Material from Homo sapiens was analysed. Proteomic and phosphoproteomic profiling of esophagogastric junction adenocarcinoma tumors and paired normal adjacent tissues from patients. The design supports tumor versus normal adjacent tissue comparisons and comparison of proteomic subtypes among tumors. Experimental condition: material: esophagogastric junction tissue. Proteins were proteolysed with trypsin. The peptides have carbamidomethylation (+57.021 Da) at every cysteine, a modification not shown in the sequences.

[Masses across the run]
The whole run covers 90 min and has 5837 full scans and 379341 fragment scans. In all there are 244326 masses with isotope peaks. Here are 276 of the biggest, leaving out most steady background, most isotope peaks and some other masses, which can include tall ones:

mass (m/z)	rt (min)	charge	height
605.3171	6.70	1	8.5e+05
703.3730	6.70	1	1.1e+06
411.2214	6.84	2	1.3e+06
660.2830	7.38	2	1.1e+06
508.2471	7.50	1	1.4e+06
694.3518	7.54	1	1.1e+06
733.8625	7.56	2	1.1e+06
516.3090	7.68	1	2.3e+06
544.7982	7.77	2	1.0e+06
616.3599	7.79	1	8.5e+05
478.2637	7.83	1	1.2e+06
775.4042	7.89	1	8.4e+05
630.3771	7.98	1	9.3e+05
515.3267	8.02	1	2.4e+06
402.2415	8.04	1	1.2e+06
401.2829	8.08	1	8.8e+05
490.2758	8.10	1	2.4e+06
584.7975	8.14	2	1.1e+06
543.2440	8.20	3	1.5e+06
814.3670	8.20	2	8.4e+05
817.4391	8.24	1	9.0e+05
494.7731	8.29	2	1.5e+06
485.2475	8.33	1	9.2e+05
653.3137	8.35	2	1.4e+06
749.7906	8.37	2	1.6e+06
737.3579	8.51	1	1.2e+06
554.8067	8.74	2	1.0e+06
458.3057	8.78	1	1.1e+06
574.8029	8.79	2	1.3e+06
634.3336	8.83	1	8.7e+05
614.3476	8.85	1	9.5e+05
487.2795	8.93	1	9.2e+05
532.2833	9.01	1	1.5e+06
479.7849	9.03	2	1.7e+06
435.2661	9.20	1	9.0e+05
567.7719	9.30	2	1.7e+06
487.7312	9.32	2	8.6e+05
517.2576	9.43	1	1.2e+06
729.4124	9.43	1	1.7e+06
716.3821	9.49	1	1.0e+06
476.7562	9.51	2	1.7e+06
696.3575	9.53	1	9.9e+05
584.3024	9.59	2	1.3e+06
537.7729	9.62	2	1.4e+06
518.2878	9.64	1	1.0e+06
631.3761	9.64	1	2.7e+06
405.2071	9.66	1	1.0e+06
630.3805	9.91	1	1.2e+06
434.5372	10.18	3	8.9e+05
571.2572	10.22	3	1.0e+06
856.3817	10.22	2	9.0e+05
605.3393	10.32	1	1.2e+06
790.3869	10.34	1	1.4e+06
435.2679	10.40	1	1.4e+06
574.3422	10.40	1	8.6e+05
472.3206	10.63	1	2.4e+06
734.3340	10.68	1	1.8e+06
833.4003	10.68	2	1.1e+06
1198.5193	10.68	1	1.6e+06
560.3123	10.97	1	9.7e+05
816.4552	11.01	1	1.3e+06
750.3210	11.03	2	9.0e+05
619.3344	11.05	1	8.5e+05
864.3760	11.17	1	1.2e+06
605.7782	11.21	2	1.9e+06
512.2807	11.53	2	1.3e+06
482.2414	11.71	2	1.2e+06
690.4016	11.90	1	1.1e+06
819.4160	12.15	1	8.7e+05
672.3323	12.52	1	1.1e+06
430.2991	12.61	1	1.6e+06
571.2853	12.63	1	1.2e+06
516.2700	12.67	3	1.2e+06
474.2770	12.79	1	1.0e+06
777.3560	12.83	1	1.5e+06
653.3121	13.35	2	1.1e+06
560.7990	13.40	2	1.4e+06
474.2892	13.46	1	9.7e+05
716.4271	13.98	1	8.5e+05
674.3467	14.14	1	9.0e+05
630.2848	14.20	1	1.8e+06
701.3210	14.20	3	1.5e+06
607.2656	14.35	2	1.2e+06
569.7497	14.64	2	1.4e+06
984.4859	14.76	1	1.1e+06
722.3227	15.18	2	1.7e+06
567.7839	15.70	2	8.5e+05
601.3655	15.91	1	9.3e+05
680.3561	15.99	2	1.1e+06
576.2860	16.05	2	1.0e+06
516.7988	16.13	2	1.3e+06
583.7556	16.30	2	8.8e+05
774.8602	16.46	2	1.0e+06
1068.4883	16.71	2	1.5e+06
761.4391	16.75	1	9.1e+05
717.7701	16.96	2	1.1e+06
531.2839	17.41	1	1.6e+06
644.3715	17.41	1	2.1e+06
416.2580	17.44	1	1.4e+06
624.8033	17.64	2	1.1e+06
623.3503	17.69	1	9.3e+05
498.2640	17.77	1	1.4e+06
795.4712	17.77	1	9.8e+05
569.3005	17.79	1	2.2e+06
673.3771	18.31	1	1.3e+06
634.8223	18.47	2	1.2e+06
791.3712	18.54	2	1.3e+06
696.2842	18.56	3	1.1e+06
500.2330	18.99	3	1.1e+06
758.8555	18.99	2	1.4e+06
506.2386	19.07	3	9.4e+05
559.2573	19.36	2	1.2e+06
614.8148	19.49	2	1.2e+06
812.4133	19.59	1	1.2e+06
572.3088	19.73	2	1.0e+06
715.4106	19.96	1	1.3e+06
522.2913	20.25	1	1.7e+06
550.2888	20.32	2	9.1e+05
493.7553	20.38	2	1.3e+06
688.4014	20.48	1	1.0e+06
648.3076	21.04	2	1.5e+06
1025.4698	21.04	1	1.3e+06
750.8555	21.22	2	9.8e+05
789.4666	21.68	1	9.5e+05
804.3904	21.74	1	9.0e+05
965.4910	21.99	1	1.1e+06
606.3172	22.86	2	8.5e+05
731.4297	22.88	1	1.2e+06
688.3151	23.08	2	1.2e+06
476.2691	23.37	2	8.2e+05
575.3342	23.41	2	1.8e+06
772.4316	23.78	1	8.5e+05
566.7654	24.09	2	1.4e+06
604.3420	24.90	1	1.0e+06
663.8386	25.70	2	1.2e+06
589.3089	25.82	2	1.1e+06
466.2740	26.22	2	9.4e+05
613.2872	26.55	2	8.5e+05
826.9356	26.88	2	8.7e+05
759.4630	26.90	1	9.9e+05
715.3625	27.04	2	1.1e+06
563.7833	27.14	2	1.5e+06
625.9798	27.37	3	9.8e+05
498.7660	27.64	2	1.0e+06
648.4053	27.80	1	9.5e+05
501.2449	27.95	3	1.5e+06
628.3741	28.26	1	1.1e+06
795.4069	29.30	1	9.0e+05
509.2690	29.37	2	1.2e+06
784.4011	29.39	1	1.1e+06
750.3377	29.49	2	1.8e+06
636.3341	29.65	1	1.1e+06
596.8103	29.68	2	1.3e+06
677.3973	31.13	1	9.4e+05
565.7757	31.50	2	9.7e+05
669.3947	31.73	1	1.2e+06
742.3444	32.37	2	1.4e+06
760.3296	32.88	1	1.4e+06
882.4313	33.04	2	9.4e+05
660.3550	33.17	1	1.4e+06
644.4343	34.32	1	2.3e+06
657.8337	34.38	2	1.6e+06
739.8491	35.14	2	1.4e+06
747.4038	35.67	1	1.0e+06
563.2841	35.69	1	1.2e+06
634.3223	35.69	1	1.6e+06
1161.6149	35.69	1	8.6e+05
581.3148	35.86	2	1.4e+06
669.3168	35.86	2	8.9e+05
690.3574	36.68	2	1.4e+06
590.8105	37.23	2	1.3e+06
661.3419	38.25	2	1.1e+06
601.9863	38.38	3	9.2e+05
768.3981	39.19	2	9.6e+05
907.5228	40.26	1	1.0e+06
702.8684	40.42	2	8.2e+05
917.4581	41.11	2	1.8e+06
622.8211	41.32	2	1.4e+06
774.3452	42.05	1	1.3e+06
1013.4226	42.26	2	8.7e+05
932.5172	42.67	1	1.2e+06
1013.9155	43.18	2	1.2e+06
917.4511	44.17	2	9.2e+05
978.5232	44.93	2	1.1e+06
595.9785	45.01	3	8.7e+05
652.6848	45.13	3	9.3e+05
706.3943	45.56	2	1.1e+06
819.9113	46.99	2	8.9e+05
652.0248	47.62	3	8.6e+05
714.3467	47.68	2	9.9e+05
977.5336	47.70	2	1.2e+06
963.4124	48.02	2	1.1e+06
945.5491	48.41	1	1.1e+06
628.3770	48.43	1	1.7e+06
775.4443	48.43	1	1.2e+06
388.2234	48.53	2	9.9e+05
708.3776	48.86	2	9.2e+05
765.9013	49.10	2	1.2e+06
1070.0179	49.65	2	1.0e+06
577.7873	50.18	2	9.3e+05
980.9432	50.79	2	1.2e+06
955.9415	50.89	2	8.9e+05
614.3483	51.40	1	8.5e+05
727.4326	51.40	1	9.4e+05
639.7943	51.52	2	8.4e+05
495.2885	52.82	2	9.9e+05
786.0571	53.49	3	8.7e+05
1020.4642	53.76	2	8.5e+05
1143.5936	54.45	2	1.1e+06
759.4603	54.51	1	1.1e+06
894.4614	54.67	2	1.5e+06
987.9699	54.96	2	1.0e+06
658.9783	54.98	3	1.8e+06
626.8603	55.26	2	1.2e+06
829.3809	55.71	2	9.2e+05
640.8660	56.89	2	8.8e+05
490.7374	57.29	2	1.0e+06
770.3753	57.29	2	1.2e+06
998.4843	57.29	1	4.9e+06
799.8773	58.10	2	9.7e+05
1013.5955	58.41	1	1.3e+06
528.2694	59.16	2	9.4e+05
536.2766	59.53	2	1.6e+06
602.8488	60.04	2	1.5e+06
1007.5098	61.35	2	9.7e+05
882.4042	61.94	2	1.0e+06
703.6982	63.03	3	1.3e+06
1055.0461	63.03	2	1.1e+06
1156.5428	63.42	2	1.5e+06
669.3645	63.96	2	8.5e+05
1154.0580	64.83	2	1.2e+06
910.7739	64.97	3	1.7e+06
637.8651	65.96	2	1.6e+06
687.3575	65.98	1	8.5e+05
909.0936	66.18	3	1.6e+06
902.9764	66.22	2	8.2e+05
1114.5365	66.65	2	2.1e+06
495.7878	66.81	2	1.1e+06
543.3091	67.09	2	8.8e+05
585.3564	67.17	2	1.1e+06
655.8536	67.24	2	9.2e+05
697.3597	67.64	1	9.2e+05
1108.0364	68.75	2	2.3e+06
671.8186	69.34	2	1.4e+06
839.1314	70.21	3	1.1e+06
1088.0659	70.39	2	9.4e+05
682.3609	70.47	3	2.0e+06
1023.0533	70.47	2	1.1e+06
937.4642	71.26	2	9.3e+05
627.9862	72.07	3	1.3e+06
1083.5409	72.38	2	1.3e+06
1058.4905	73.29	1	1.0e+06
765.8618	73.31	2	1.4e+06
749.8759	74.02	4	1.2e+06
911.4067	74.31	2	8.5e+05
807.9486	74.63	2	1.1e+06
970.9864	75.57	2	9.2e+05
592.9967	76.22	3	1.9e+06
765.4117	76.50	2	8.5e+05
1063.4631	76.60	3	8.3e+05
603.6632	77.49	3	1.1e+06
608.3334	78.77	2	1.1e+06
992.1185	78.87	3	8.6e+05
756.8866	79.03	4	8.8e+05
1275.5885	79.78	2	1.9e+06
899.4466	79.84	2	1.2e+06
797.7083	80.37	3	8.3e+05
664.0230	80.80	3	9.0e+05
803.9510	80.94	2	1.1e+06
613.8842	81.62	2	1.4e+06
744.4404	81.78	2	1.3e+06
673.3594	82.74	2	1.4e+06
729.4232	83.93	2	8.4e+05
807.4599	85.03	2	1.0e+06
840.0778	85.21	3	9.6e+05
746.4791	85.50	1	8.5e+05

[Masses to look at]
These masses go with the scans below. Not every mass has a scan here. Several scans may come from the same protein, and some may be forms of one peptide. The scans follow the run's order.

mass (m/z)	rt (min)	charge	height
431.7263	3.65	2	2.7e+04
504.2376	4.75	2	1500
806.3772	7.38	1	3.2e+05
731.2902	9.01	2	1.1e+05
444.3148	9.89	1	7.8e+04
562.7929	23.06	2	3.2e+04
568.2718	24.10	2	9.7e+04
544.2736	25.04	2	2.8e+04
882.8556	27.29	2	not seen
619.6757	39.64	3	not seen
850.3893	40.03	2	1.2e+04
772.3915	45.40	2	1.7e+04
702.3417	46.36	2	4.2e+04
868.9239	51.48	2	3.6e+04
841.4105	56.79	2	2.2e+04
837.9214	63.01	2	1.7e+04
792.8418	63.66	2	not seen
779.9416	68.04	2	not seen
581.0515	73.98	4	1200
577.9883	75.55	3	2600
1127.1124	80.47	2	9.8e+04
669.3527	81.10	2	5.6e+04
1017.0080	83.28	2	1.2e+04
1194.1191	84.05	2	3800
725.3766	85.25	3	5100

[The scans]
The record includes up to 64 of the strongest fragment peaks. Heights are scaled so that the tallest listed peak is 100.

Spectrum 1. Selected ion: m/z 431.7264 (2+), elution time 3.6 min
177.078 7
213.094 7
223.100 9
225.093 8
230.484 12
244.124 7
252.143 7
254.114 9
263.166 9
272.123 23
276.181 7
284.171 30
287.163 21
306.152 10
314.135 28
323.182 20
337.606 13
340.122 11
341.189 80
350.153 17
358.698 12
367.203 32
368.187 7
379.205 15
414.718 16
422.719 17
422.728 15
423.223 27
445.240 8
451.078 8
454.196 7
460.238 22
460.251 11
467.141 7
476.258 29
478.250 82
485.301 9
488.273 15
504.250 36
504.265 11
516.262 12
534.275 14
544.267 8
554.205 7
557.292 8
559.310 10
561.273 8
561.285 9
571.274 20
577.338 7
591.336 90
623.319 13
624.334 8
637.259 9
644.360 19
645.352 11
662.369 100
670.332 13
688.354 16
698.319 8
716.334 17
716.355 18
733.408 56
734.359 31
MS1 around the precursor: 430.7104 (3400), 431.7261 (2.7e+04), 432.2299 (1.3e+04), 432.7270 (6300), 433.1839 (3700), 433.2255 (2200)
Proposed peptide: EAALHGHK
Estimated probability: 0.99
Assignments:
- b3-H2O+, 254.114
- b3+, 272.123
- y2+, 284.171
- y3-H2O+, 323.182
- y3+, 341.189
- y7-NH3++, 358.698
- y7++, 367.203
- int. ALHG, 379.205
- p-H2O++, 422.728
- y4-H2O+, 460.238
- y4+, 478.250
- b5-H2O+, 504.250
- b6-H2O+, 561.273
- y5+, 591.336
- y6-NH3+, 645.352
- y6+, 662.369
- y7+, 733.408

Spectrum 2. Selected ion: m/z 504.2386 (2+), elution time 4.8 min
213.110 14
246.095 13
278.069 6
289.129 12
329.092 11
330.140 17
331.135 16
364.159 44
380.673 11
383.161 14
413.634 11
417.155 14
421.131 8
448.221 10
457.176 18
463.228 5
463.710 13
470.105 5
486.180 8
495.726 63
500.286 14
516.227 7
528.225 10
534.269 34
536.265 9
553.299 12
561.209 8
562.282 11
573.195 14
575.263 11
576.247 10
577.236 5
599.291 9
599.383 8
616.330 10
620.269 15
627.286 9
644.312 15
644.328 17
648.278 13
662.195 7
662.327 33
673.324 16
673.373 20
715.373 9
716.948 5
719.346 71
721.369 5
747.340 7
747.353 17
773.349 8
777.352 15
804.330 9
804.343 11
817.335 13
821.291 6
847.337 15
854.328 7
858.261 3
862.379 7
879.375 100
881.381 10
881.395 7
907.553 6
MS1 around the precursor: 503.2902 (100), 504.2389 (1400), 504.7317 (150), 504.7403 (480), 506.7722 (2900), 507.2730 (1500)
Proposed peptide: KCGQAVCGK
Estimated probability: 0.99
Assignments:
- b2+, 289.129
- y3+, 364.159
- int. CGQA, 417.155
- b4-NH3+, 457.176
- y4+, 463.228
- p-NH3++, 495.726
- b5-NH3+, 528.225
- y5+, 534.269
- b6-NH3+, 627.286
- b6+, 644.312
- y6+, 662.327
- y7+, 719.346
- b7+, 804.343
- y8+, 879.375

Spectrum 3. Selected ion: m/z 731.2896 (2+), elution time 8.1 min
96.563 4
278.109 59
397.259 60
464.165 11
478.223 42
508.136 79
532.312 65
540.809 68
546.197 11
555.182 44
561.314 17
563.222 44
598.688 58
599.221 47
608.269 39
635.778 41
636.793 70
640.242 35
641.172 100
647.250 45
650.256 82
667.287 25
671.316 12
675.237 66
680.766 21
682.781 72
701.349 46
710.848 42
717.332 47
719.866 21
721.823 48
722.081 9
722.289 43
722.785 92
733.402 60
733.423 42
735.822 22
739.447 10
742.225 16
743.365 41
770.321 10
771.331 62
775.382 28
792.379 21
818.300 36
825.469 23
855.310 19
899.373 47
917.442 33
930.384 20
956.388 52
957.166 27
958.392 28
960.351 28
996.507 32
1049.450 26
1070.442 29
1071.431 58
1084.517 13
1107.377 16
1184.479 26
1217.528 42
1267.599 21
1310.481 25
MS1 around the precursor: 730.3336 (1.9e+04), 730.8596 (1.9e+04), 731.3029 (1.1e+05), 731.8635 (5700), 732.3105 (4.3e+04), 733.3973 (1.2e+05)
Proposed peptide: YNNNGEYEESSR
Estimated probability: 0.99
Assignments:
- b2+, 278.109
- y4+, 478.223
- b5-NH3+, 546.197
- b5+, 563.222
- b6-NH3+, 675.237
- p-H2O++, 722.289
- p-NH3++, 722.785
- y6+, 770.321
- b7+, 855.310
- y7+, 899.373
- y8+, 956.388
- y9+, 1070.442
- y10+, 1184.479

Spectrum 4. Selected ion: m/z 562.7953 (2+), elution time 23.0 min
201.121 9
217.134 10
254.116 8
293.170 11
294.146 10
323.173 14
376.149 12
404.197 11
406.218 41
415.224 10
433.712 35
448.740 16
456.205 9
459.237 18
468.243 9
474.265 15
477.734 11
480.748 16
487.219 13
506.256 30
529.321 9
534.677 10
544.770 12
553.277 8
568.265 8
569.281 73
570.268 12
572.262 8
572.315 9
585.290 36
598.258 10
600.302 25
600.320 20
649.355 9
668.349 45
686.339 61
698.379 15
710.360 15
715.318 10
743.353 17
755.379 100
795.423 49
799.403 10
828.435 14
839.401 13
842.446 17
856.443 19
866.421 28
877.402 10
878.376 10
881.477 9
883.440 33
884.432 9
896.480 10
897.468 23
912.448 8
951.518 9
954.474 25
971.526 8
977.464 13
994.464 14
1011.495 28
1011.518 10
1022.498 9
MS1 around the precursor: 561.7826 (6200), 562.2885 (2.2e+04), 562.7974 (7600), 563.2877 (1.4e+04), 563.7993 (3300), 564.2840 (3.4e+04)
Proposed peptide: LGAQSVYHLH
Estimated probability: 0.99
Assignments:
- y3+, 406.218
- y7-NH3++, 433.712
- y9++, 506.256
- y4+, 569.281
- y5+, 668.349
- y6+, 755.379
- b8-NH3+, 839.401
- y7+, 883.440
- y8+, 954.474
- y9-NH3+, 994.464
- y9+, 1011.495

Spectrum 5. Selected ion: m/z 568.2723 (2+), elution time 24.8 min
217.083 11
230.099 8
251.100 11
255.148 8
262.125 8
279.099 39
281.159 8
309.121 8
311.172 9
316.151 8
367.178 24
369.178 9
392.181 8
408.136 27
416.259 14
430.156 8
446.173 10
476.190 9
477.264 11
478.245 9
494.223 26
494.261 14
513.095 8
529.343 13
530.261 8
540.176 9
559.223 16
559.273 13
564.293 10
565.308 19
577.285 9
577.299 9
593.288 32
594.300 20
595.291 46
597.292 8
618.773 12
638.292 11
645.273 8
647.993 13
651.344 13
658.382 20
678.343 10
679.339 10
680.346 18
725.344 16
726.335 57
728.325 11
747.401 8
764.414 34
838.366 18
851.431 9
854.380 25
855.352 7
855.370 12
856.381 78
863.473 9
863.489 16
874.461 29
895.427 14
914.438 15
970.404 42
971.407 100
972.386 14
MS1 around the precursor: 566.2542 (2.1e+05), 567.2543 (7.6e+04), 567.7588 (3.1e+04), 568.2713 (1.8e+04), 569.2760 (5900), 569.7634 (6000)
Proposed peptide: CTDTELQLR
Estimated probability: 0.90
Assignments:
- y3+, 416.259
- y4+, 529.343
- p-H2O++, 559.273
- y5+, 658.382
- y7+, 874.461

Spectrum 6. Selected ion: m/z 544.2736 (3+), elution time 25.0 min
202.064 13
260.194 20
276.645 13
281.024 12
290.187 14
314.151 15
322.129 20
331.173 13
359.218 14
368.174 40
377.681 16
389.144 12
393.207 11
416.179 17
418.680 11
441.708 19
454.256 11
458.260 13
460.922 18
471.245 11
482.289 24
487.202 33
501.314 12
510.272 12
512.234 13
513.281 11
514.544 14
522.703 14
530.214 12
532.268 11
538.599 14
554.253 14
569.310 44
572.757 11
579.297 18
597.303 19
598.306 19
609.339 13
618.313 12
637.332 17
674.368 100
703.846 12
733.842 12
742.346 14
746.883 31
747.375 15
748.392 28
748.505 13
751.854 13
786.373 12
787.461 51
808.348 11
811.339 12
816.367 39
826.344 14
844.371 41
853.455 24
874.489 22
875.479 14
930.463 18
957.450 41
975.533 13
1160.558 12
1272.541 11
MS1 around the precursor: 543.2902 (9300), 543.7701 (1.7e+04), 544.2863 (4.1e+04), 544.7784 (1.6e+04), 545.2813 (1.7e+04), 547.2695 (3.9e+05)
Proposed peptide: HPDHPAVQSALQAMK isolated at M+1
Estimated probability: 0.25
Assignments:
- y3-H2O+, 331.173
- b7++, 377.681
- b8++, 441.708
- b4+, 487.202
- b10-NH3++, 512.234
- b14-NH3++, 733.842
- b14++, 742.346
- y14++, 746.883
- y7+, 748.392
- y9+, 975.533

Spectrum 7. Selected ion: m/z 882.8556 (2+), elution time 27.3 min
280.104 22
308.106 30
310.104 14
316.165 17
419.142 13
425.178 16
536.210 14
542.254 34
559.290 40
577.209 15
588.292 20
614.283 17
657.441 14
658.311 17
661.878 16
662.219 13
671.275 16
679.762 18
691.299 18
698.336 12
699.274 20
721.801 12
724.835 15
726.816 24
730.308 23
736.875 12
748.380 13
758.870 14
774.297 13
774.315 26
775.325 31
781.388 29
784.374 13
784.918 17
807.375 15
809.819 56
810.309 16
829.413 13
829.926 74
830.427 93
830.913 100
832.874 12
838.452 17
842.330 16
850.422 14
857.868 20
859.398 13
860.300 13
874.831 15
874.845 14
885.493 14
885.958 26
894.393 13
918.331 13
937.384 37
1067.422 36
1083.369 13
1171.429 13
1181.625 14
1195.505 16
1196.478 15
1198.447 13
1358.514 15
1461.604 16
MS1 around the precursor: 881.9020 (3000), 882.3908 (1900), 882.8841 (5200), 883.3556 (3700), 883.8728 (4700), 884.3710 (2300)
Proposed peptide: FCVYEEYCSNHEK
Estimated probability: 0.90
Assignments:
- a2+, 280.104
- b2+, 308.106
- y5+, 614.283
- a5+, 671.275
- y10++, 679.762
- b5+, 699.274
- y6+, 774.315
- b6-H2O+, 810.309
- y7+, 937.384
- y10+, 1358.514

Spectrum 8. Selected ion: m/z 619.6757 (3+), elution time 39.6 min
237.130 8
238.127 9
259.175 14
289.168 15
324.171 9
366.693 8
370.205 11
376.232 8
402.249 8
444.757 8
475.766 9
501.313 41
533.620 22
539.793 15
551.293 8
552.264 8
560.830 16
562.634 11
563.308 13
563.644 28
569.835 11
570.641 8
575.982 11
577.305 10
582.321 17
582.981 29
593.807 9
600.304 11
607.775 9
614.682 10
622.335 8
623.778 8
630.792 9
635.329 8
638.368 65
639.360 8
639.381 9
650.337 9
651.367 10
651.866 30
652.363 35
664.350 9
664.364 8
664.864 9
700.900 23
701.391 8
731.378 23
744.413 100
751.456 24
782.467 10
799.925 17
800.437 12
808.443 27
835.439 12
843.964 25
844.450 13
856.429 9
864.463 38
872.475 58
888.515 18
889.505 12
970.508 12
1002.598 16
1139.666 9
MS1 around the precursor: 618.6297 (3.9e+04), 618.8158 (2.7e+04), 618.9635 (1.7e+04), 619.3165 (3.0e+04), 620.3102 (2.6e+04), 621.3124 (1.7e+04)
Proposed peptide: LGAQSVYHLHIHVLGGR
Estimated probability: 0.99
Assignments:
- b4+, 370.205
- y7++, 376.232
- y4+, 402.249
- y8++, 444.757
- y5+, 501.313
- y10++, 569.835
- y6+, 638.368
- y11++, 651.367
- y12++, 700.900
- y13++, 744.413
- y7+, 751.456
- y14-NH3++, 799.925
- y14++, 808.443
- y15-NH3++, 835.439
- y15++, 843.964
- b8+, 856.429
- y16++, 872.475
- y8+, 888.515

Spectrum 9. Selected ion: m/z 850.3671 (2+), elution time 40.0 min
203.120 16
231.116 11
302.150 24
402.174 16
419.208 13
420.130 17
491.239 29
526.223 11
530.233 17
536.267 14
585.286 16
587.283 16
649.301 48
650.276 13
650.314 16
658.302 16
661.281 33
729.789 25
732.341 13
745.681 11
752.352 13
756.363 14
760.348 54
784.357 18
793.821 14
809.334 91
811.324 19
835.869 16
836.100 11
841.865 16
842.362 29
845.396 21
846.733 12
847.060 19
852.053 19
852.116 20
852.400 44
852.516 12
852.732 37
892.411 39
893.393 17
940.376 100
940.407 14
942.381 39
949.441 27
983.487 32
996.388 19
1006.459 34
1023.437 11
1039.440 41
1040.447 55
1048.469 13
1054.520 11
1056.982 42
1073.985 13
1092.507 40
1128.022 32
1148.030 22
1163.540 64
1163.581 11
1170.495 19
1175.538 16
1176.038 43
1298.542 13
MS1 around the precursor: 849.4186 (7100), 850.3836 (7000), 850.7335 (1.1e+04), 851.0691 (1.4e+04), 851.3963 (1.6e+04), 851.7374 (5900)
Proposed peptide: LGACQMVMCGTGMQR
Estimated probability: 0.99
Assignments:
- b4+, 402.174
- y4+, 491.239
- b5+, 530.233
- y6+, 649.301
- b6+, 661.281
- y12++, 729.789
- b7+, 760.348
- y14++, 793.821
- y7+, 809.334
- p-NH3++, 841.865
- p-NH3++ 13C, 842.362
- y8+, 940.376
- y9+, 1039.440
- y10+, 1170.495
- y11+, 1298.542

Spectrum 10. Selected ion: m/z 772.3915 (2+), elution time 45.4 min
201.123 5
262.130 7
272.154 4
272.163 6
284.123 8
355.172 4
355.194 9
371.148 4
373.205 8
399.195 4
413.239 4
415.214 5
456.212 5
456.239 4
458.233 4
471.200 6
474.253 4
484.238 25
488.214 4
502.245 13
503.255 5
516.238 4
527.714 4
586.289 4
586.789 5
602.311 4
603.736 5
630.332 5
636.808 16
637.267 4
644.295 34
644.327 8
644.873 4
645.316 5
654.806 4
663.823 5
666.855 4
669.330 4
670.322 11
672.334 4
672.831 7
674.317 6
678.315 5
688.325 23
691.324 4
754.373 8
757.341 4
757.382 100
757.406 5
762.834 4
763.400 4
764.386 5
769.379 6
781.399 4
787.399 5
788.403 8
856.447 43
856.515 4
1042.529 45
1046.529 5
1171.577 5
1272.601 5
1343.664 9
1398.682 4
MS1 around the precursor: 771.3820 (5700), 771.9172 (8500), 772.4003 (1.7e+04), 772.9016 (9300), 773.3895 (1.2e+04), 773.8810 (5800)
Proposed peptide: SLATEWVISTGHDK
Estimated probability: 0.99
Assignments:
- b2+, 201.123
- b3+, 272.163
- b4-H2O+, 355.194
- b4+, 373.205
- y3+, 399.195
- int. LATE, 415.214
- y4+, 456.212
- a5+, 474.253
- b5-H2O+, 484.238
- int. ATEW, 488.214
- b5+, 502.245
- y10++, 586.289
- y11++, 636.808
- y6+, 644.295
- y12-NH3++, 663.823
- b6-H2O+, 670.322
- y12++, 672.334
- b6+, 688.325
- y7+, 757.382
- p-H2O++, 763.400
- b7-H2O+, 769.379
- b7+, 787.399
- y8+, 856.447
- y9+, 1042.529
- y10+, 1171.577
- y11+, 1272.601
- y12+, 1343.664

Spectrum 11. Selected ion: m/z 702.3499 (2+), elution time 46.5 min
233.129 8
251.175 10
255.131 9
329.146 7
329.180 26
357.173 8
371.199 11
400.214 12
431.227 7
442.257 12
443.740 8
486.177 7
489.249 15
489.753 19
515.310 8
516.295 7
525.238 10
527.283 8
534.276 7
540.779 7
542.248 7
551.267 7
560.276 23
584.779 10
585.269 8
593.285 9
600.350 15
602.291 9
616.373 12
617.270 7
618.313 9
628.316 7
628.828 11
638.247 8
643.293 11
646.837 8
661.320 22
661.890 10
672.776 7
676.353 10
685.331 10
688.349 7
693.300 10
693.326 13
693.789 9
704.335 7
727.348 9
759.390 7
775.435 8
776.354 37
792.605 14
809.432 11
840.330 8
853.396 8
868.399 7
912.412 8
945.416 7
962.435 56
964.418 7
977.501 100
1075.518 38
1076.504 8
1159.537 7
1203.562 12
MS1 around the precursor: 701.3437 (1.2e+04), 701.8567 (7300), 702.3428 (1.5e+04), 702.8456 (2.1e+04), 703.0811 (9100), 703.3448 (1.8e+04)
Proposed peptide: SLQLWDTAGQER
Estimated probability: 0.99
Assignments:
- b3+, 329.180
- b4+, 442.257
- y4+, 489.249
- y5+, 560.276
- y10-H2O++, 593.285
- y10++, 602.291
- y6+, 661.320
- y7+, 776.354
- y8-NH3+, 945.416
- y8+, 962.435
- y9+, 1075.518
- y10+, 1203.562

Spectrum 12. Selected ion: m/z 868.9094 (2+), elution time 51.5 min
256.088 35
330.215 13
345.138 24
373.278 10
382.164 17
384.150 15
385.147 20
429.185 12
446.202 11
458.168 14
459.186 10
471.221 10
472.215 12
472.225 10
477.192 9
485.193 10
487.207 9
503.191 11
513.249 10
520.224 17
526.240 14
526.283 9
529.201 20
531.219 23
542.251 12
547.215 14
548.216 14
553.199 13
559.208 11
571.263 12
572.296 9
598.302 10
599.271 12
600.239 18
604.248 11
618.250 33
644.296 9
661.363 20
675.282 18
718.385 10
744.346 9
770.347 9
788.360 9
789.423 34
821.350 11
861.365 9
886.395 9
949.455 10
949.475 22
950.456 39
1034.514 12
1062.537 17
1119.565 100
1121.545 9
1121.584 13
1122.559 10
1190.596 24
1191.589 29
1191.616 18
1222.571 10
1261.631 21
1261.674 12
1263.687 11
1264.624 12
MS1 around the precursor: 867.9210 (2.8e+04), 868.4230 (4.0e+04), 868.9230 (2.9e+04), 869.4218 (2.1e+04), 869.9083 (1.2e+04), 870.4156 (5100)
Proposed peptide: GSEAMAAGLCAGQCILK
Estimated probability: 0.99
Assignments:
- b3-H2O+, 256.088
- b4+, 345.138
- y3+, 373.278
- b5-H2O+, 458.168
- b6-H2O+, 529.201
- b6+, 547.215
- b7-H2O+, 600.239
- b7+, 618.250
- y5+, 661.363
- y6+, 718.385
- b9-H2O+, 770.347
- b9+, 788.360
- y7+, 789.423
- y8+, 949.455
- y9+, 1062.537
- y10+, 1119.565
- y11+, 1190.596
- y12+, 1261.631

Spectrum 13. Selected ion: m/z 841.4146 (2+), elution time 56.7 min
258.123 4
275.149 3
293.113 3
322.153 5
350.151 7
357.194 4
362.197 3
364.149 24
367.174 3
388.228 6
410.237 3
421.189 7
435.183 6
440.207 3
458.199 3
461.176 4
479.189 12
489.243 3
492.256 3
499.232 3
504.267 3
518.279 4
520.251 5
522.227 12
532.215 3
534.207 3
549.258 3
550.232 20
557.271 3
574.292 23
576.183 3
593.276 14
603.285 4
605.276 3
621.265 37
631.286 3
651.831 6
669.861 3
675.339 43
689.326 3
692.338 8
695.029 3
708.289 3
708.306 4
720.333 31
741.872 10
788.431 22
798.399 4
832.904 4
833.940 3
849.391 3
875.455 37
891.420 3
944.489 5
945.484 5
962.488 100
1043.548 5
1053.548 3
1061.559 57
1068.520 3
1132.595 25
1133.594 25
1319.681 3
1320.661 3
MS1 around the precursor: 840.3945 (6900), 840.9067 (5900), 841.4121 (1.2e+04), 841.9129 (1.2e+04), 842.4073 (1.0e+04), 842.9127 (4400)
Proposed peptide: AEYWAVSSLTGENVR
Estimated probability: 0.99
Assignments:
- int. WA, 258.123
- int. EY, 293.113
- int. YW-CO, 322.153
- int. YW, 350.151
- int. WAV, 357.194
- b3+, 364.149
- y3+, 388.228
- int. YWA, 421.189
- int. EYW, 479.189
- int. YWAV, 520.251
- b4-H2O+, 532.215
- b4+, 550.232
- y5-NH3+, 557.271
- y5+, 574.292
- b5+, 621.265
- y6+, 675.339
- a6+, 692.338
- b6+, 720.333
- y7+, 788.431
- p-NH3++, 832.904
- y8+, 875.455
- y9-H2O+, 944.489
- y9-H2O+ 13C, 945.484
- y9+, 962.488
- y10-H2O+, 1043.548
- y10+, 1061.559
- y11+, 1132.595
- y11+ 13C, 1133.594

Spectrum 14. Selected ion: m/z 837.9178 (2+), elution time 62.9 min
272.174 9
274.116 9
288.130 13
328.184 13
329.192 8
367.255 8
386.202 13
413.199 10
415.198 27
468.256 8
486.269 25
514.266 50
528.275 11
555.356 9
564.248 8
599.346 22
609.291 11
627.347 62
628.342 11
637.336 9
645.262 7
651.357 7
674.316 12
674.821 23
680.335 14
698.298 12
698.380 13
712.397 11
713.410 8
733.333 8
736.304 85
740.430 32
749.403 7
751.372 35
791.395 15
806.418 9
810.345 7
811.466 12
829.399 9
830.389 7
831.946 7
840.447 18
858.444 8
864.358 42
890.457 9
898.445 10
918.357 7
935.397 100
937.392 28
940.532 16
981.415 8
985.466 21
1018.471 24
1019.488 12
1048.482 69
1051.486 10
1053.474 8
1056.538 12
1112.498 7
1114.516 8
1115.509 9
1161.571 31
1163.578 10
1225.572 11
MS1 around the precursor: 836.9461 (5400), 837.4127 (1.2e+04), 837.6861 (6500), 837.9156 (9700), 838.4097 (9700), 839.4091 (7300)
Proposed peptide: LVDWLLAQGDCQTR
Estimated probability: 0.99
Assignments:
- b3+, 328.184
- int. DWL, 415.198
- a4+, 486.269
- b4+, 514.266
- y4+, 564.248
- b5+, 627.347
- y11++, 674.316
- y6+, 736.304
- b6+, 740.430
- b7+, 811.466
- p-NH3++, 829.399
- y7+, 864.358
- y8-NH3+, 918.357
- y8+, 935.397
- y9+, 1048.482
- y10+, 1161.571

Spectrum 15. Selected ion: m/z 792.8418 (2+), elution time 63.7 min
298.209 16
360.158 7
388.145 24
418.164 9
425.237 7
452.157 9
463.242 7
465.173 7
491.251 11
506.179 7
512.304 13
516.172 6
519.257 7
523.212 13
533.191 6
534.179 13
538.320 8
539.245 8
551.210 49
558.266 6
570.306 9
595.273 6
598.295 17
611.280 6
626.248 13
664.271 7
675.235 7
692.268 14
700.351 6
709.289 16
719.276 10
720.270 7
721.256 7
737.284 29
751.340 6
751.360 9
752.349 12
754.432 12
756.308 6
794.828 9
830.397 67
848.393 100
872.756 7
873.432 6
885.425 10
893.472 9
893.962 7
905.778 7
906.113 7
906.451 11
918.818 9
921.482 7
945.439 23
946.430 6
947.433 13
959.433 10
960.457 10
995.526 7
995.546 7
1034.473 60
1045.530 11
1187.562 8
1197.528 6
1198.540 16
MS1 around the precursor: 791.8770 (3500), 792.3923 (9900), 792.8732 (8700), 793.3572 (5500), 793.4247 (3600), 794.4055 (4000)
Proposed peptide: DSGQYWPSIYHTM
Estimated probability: 0.99
Assignments:
- b4+, 388.145
- a5+, 523.212
- b5-H2O+, 533.191
- b5-NH3+, 534.179
- b5+, 551.210
- int. PSIYH, 598.295
- a6+, 709.289
- b6-H2O+, 719.276
- b6-NH3+, 720.270
- b6+, 737.284
- y6+, 751.340
- y7-H2O+, 830.397
- y7+, 848.393
- b9+, 1034.473
- b10+, 1197.528

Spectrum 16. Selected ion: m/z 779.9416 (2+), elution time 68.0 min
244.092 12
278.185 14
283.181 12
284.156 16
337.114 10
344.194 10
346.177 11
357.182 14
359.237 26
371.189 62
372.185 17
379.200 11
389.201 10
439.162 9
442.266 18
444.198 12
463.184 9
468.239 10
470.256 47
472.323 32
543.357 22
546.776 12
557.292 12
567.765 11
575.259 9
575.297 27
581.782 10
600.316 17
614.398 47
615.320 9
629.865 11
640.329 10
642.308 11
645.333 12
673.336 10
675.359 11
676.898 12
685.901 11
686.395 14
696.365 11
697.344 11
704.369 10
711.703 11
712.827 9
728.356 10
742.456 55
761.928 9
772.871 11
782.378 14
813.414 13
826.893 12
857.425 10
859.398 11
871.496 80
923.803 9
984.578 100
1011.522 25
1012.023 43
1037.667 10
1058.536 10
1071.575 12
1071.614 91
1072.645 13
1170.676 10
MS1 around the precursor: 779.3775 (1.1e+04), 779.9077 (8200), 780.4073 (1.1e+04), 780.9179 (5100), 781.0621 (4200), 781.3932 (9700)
Proposed peptide: STLSVSLEQAAILAR
Estimated probability: 0.99
Assignments:
- b3-H2O+, 284.156
- y3+, 359.237
- b4-H2O+, 371.189
- b4+, 389.201
- b5-H2O+, 470.256
- y4+, 472.323
- y5+, 543.357
- b6-H2O+, 557.292
- b6+, 575.297
- y6+, 614.398
- y13-H2O++, 676.898
- y13++, 685.901
- y7+, 742.456
- y8+, 871.496
- y9+, 984.578
- y10+, 1071.614
- y11+, 1170.676

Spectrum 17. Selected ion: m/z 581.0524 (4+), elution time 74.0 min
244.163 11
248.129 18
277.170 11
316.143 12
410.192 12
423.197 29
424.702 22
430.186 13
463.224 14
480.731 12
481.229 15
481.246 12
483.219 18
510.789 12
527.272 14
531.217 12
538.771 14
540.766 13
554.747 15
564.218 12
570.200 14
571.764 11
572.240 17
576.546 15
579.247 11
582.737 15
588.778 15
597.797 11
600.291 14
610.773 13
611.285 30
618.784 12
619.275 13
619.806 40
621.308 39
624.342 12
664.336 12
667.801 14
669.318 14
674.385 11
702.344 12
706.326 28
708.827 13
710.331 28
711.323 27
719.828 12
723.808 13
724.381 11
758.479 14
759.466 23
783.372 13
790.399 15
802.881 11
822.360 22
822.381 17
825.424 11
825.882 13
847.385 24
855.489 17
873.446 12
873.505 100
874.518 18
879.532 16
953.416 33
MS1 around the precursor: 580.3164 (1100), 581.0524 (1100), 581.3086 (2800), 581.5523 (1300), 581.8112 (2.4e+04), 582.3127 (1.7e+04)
Proposed peptide: LHGCLEHLFNQVDSINALLK
Estimated probability: 0.90
Assignments:
- b8++, 480.731
- p-H2O++++, 576.546
- b10++, 611.285
- b6+, 710.331
- y7+, 758.479
- b14++, 825.882
- b7+, 847.385
- y8-H2O+, 855.489
- y8+, 873.505

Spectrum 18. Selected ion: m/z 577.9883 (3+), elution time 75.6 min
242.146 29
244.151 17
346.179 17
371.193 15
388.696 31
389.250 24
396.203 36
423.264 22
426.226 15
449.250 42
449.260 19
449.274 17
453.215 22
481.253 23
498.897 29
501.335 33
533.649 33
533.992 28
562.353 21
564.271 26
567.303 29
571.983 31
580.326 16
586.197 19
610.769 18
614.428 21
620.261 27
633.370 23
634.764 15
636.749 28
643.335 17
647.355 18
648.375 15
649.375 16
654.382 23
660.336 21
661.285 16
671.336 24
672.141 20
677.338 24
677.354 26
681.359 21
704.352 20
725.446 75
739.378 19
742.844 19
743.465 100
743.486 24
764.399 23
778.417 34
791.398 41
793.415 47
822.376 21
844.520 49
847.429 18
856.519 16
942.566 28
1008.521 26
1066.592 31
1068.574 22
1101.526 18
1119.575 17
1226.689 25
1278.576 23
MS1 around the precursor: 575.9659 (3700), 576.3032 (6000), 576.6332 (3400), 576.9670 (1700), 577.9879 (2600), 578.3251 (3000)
Proposed peptide: DPHTILNPTEIAGILK
Estimated probability: 0.90
Assignments:
- int. IAG, 242.146
- b7++, 396.203
- int. PHTI, 449.250
- y5+, 501.335
- b5+, 564.271
- p-H2O+++, 571.983
- y6+, 614.428
- b12-NH3++, 643.335
- b13-H2O++, 671.336
- b6+, 677.354
- y7-H2O+, 725.446
- y7+, 743.465
- b7+, 791.398
- b15++, 793.415
- y8+, 844.520
- b10-NH3+, 1101.526

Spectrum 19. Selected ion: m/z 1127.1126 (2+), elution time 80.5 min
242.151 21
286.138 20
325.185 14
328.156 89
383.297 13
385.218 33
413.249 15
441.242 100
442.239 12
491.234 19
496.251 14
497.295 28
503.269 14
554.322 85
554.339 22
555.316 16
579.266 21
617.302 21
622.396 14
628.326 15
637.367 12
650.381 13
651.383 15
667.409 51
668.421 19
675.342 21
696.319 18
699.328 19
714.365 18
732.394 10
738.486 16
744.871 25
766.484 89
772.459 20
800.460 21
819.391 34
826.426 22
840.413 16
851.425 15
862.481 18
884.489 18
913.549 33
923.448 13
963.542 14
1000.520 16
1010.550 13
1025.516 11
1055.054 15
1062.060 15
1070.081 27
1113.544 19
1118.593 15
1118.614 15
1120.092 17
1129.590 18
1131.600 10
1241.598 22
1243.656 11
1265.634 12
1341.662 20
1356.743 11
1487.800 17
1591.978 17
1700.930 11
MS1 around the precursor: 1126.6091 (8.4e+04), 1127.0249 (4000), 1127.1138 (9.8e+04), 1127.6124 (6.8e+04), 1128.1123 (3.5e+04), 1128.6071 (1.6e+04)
Proposed peptide: GAQAIIIVFNLNDVASLEHTK
Estimated probability: 0.99
Assignments:
- int. DVA, 286.138
- b4+, 328.156
- y3+, 385.218
- a5+, 413.249
- b5+, 441.242
- y4-H2O+, 496.251
- b6+, 554.322
- b7-NH3+, 650.381
- b7+, 667.409
- y6+, 714.365
- a8+, 738.486
- b8+, 766.484
- y8+, 884.489
- b9+, 913.549
- y17++, 963.542
- b10-NH3+, 1010.550
- y10+, 1113.544
- p-NH3++, 1118.593

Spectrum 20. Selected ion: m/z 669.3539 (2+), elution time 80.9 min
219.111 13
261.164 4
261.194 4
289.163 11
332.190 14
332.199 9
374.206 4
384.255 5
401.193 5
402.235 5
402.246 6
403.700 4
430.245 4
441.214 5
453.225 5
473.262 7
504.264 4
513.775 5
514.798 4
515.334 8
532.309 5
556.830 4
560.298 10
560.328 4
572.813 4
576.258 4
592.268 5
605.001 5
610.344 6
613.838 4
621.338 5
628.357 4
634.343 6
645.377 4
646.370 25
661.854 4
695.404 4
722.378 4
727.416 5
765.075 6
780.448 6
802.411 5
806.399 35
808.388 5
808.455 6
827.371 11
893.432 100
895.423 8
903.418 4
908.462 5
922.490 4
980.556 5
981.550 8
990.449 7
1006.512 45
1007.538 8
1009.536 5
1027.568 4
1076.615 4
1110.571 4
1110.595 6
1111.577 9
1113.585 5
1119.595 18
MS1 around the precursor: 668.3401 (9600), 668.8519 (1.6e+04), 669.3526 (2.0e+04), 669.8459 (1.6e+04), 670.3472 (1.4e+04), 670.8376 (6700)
Proposed peptide: AFLLSCMLLGGR
Estimated probability: 0.99
Assignments:
- b2+, 219.111
- y3+, 289.163
- b3+, 332.199
- y4+, 402.246
- y7++, 403.700
- y5+, 515.334
- b5+, 532.309
- y10++, 560.298
- y6+, 646.370
- y7+, 806.399
- y8+, 893.432
- y9+, 1006.512
- y10+, 1119.595

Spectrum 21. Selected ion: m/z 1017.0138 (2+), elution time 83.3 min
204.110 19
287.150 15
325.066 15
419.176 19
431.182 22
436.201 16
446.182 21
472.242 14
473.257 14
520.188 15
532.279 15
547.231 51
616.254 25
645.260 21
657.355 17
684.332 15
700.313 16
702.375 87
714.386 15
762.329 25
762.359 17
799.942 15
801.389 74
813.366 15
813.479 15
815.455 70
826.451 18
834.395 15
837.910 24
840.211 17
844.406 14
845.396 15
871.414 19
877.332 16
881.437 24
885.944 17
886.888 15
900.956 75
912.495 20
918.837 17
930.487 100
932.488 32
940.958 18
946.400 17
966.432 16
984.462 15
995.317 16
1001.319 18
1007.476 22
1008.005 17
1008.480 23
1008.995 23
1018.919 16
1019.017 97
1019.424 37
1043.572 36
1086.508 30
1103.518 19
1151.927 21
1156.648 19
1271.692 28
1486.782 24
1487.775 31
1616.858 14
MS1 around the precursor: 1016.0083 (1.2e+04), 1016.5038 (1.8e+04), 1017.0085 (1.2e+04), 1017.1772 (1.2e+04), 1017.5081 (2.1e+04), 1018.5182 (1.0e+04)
Proposed peptide: TMWQSQDLLDLGLEDLR
Estimated probability: 0.90
Assignments:
- b3+, 419.176
- int. MWQ, 446.182
- y4+, 532.279
- b4+, 547.231
- b5-H2O+, 616.254
- y6+, 702.375
- b6+, 762.329
- y7+, 815.455
- y15++, 900.956
- y8-H2O+, 912.495
- y8+, 930.487
- p-H2O++, 1008.005
- p-NH3++, 1008.480
- y9+, 1043.572
- b9-NH3+, 1086.508
- b9+, 1103.518
- y10+, 1156.648
- y11+, 1271.692
- y13+, 1486.782
- y13+ 13C, 1487.775

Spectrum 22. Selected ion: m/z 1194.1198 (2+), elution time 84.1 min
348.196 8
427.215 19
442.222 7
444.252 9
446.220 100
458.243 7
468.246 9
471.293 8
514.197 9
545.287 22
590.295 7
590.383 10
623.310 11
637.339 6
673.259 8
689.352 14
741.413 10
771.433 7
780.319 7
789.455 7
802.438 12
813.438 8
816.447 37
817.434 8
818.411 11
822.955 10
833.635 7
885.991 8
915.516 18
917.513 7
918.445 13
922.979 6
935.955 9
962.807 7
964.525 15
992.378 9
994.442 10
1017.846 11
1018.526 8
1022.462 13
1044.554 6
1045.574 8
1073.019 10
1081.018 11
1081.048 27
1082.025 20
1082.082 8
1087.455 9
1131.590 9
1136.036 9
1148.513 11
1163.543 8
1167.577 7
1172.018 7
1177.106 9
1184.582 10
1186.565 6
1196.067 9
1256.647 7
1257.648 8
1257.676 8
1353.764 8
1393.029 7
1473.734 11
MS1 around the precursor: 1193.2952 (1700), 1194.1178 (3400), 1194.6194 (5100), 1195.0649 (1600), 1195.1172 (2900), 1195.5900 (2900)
Proposed peptide: LLPLDTYVESPAAVMELVPSDK
Estimated probability: 0.90
Assignments:
- int. PLDT, 427.215
- y4+, 446.220
- y5+, 545.287
- b7+, 816.447
- b8+, 915.516
- y8+, 918.445
- b9+, 1044.554
- y20++, 1081.048
- b10+, 1131.590
- y12+, 1256.647
- y12+ 13C, 1257.648

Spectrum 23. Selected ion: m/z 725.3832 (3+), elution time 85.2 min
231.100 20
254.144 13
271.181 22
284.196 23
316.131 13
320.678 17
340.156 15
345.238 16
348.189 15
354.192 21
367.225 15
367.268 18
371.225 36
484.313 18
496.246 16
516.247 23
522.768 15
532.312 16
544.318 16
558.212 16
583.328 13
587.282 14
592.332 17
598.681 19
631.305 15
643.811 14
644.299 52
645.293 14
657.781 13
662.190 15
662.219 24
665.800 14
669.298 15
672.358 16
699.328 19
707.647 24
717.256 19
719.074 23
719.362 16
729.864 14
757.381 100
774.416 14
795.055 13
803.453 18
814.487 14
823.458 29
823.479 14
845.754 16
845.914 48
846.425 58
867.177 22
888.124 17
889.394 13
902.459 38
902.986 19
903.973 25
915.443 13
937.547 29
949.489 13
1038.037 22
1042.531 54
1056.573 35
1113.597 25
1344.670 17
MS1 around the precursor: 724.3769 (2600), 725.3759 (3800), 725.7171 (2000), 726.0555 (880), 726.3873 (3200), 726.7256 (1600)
Against scan 10, this peptide measures about 630.36 Da heavier. Shared peaks include scan 10's y6+, y7+ and y9+.
Proposed peptide: VSAIIFSLATEWVISTGHDK
Estimated probability: 0.90
Assignments:
- int. IFS, 348.189
- b4+, 371.225
- b5+, 484.313
- y6+, 644.299
- y7+, 757.381
- y15++, 845.914
- y16++, 902.459
- y19++, 1038.037
- y9+, 1042.531

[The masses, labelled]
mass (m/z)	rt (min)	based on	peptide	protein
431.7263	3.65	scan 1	EAALHGHK	RAB34
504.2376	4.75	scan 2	KCGQAVCGK	WDFY1
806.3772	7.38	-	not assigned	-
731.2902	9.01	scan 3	YNNNGEYEESSR	PREX1
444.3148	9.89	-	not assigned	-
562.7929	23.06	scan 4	LGAQSVYHLH	HINT2
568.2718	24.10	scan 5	CTDTELQLR	PREX1
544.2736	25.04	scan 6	HPDHPAVQSALQAMK isolated at M+1 (only a guess)	PREX1, if the peptide is right
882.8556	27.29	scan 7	FCVYEEYCSNHEK	PREX1
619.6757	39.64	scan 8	LGAQSVYHLHIHVLGGR	HINT2
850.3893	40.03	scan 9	LGACQMVMCGTGMQR	PREX1
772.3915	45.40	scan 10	SLATEWVISTGHDK	WDFY1
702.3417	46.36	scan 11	SLQLWDTAGQER	RAB34
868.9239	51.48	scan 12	GSEAMAAGLCAGQCILK	PREX1
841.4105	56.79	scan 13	AEYWAVSSLTGENVR	RAB34
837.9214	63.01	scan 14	LVDWLLAQGDCQTR	PREX1
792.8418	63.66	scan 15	DSGQYWPSIYHTM	WDFY1
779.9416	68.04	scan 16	STLSVSLEQAAILAR	PREX1
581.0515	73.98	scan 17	LHGCLEHLFNQVDSINALLK	PREX1
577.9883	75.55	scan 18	DPHTILNPTEIAGILK	MTMR11
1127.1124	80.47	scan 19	GAQAIIIVFNLNDVASLEHTK	RAB34
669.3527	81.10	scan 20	AFLLSCMLLGGR	PREX1
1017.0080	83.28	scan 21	TMWQSQDLLDLGLEDLR	OASL
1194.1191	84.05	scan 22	LLPLDTYVESPAAVMELVPSDK	FUOM
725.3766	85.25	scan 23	VSAIIFSLATEWVISTGHDK	WDFY1

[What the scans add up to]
- Scans 1, 11, 13 and 19: 4 peptides of Ras-related protein Rab-34 (RAB34, Q9BZG1). These scans cover residues 23-30, 102-113, 124-144 and 192-206 of its 259 residues.
- Scans 2, 10, 15 and 23: 4 peptides of WD repeat and FYVE domain-containing protein 1 (WDFY1, Q8IWB7). These scans cover residues 55-67, 117-136 and 316-324 of its 410 residues.
- Scans 3, 5, 7, 9, 12, 14, 16, 17 and 20: 9 peptides of Phosphatidylinositol 3,4,5-trisphosphate-dependent Rac exchanger 1 protein (PREX1, Q8TCU6). These scans cover residues 142-154, 170-181, 548-561, 737-753, 1218-1237, 1314-1322, 1350-1361 and 1575-1604 of its 1659 residues. Scan 6 may belong here too.
- Scans 4 and 8: 2 peptides of Adenosine 5'-monophosphoramidase HINT2 (HINT2, Q9BX68). These scans cover residues 140-156 of its 163 residues.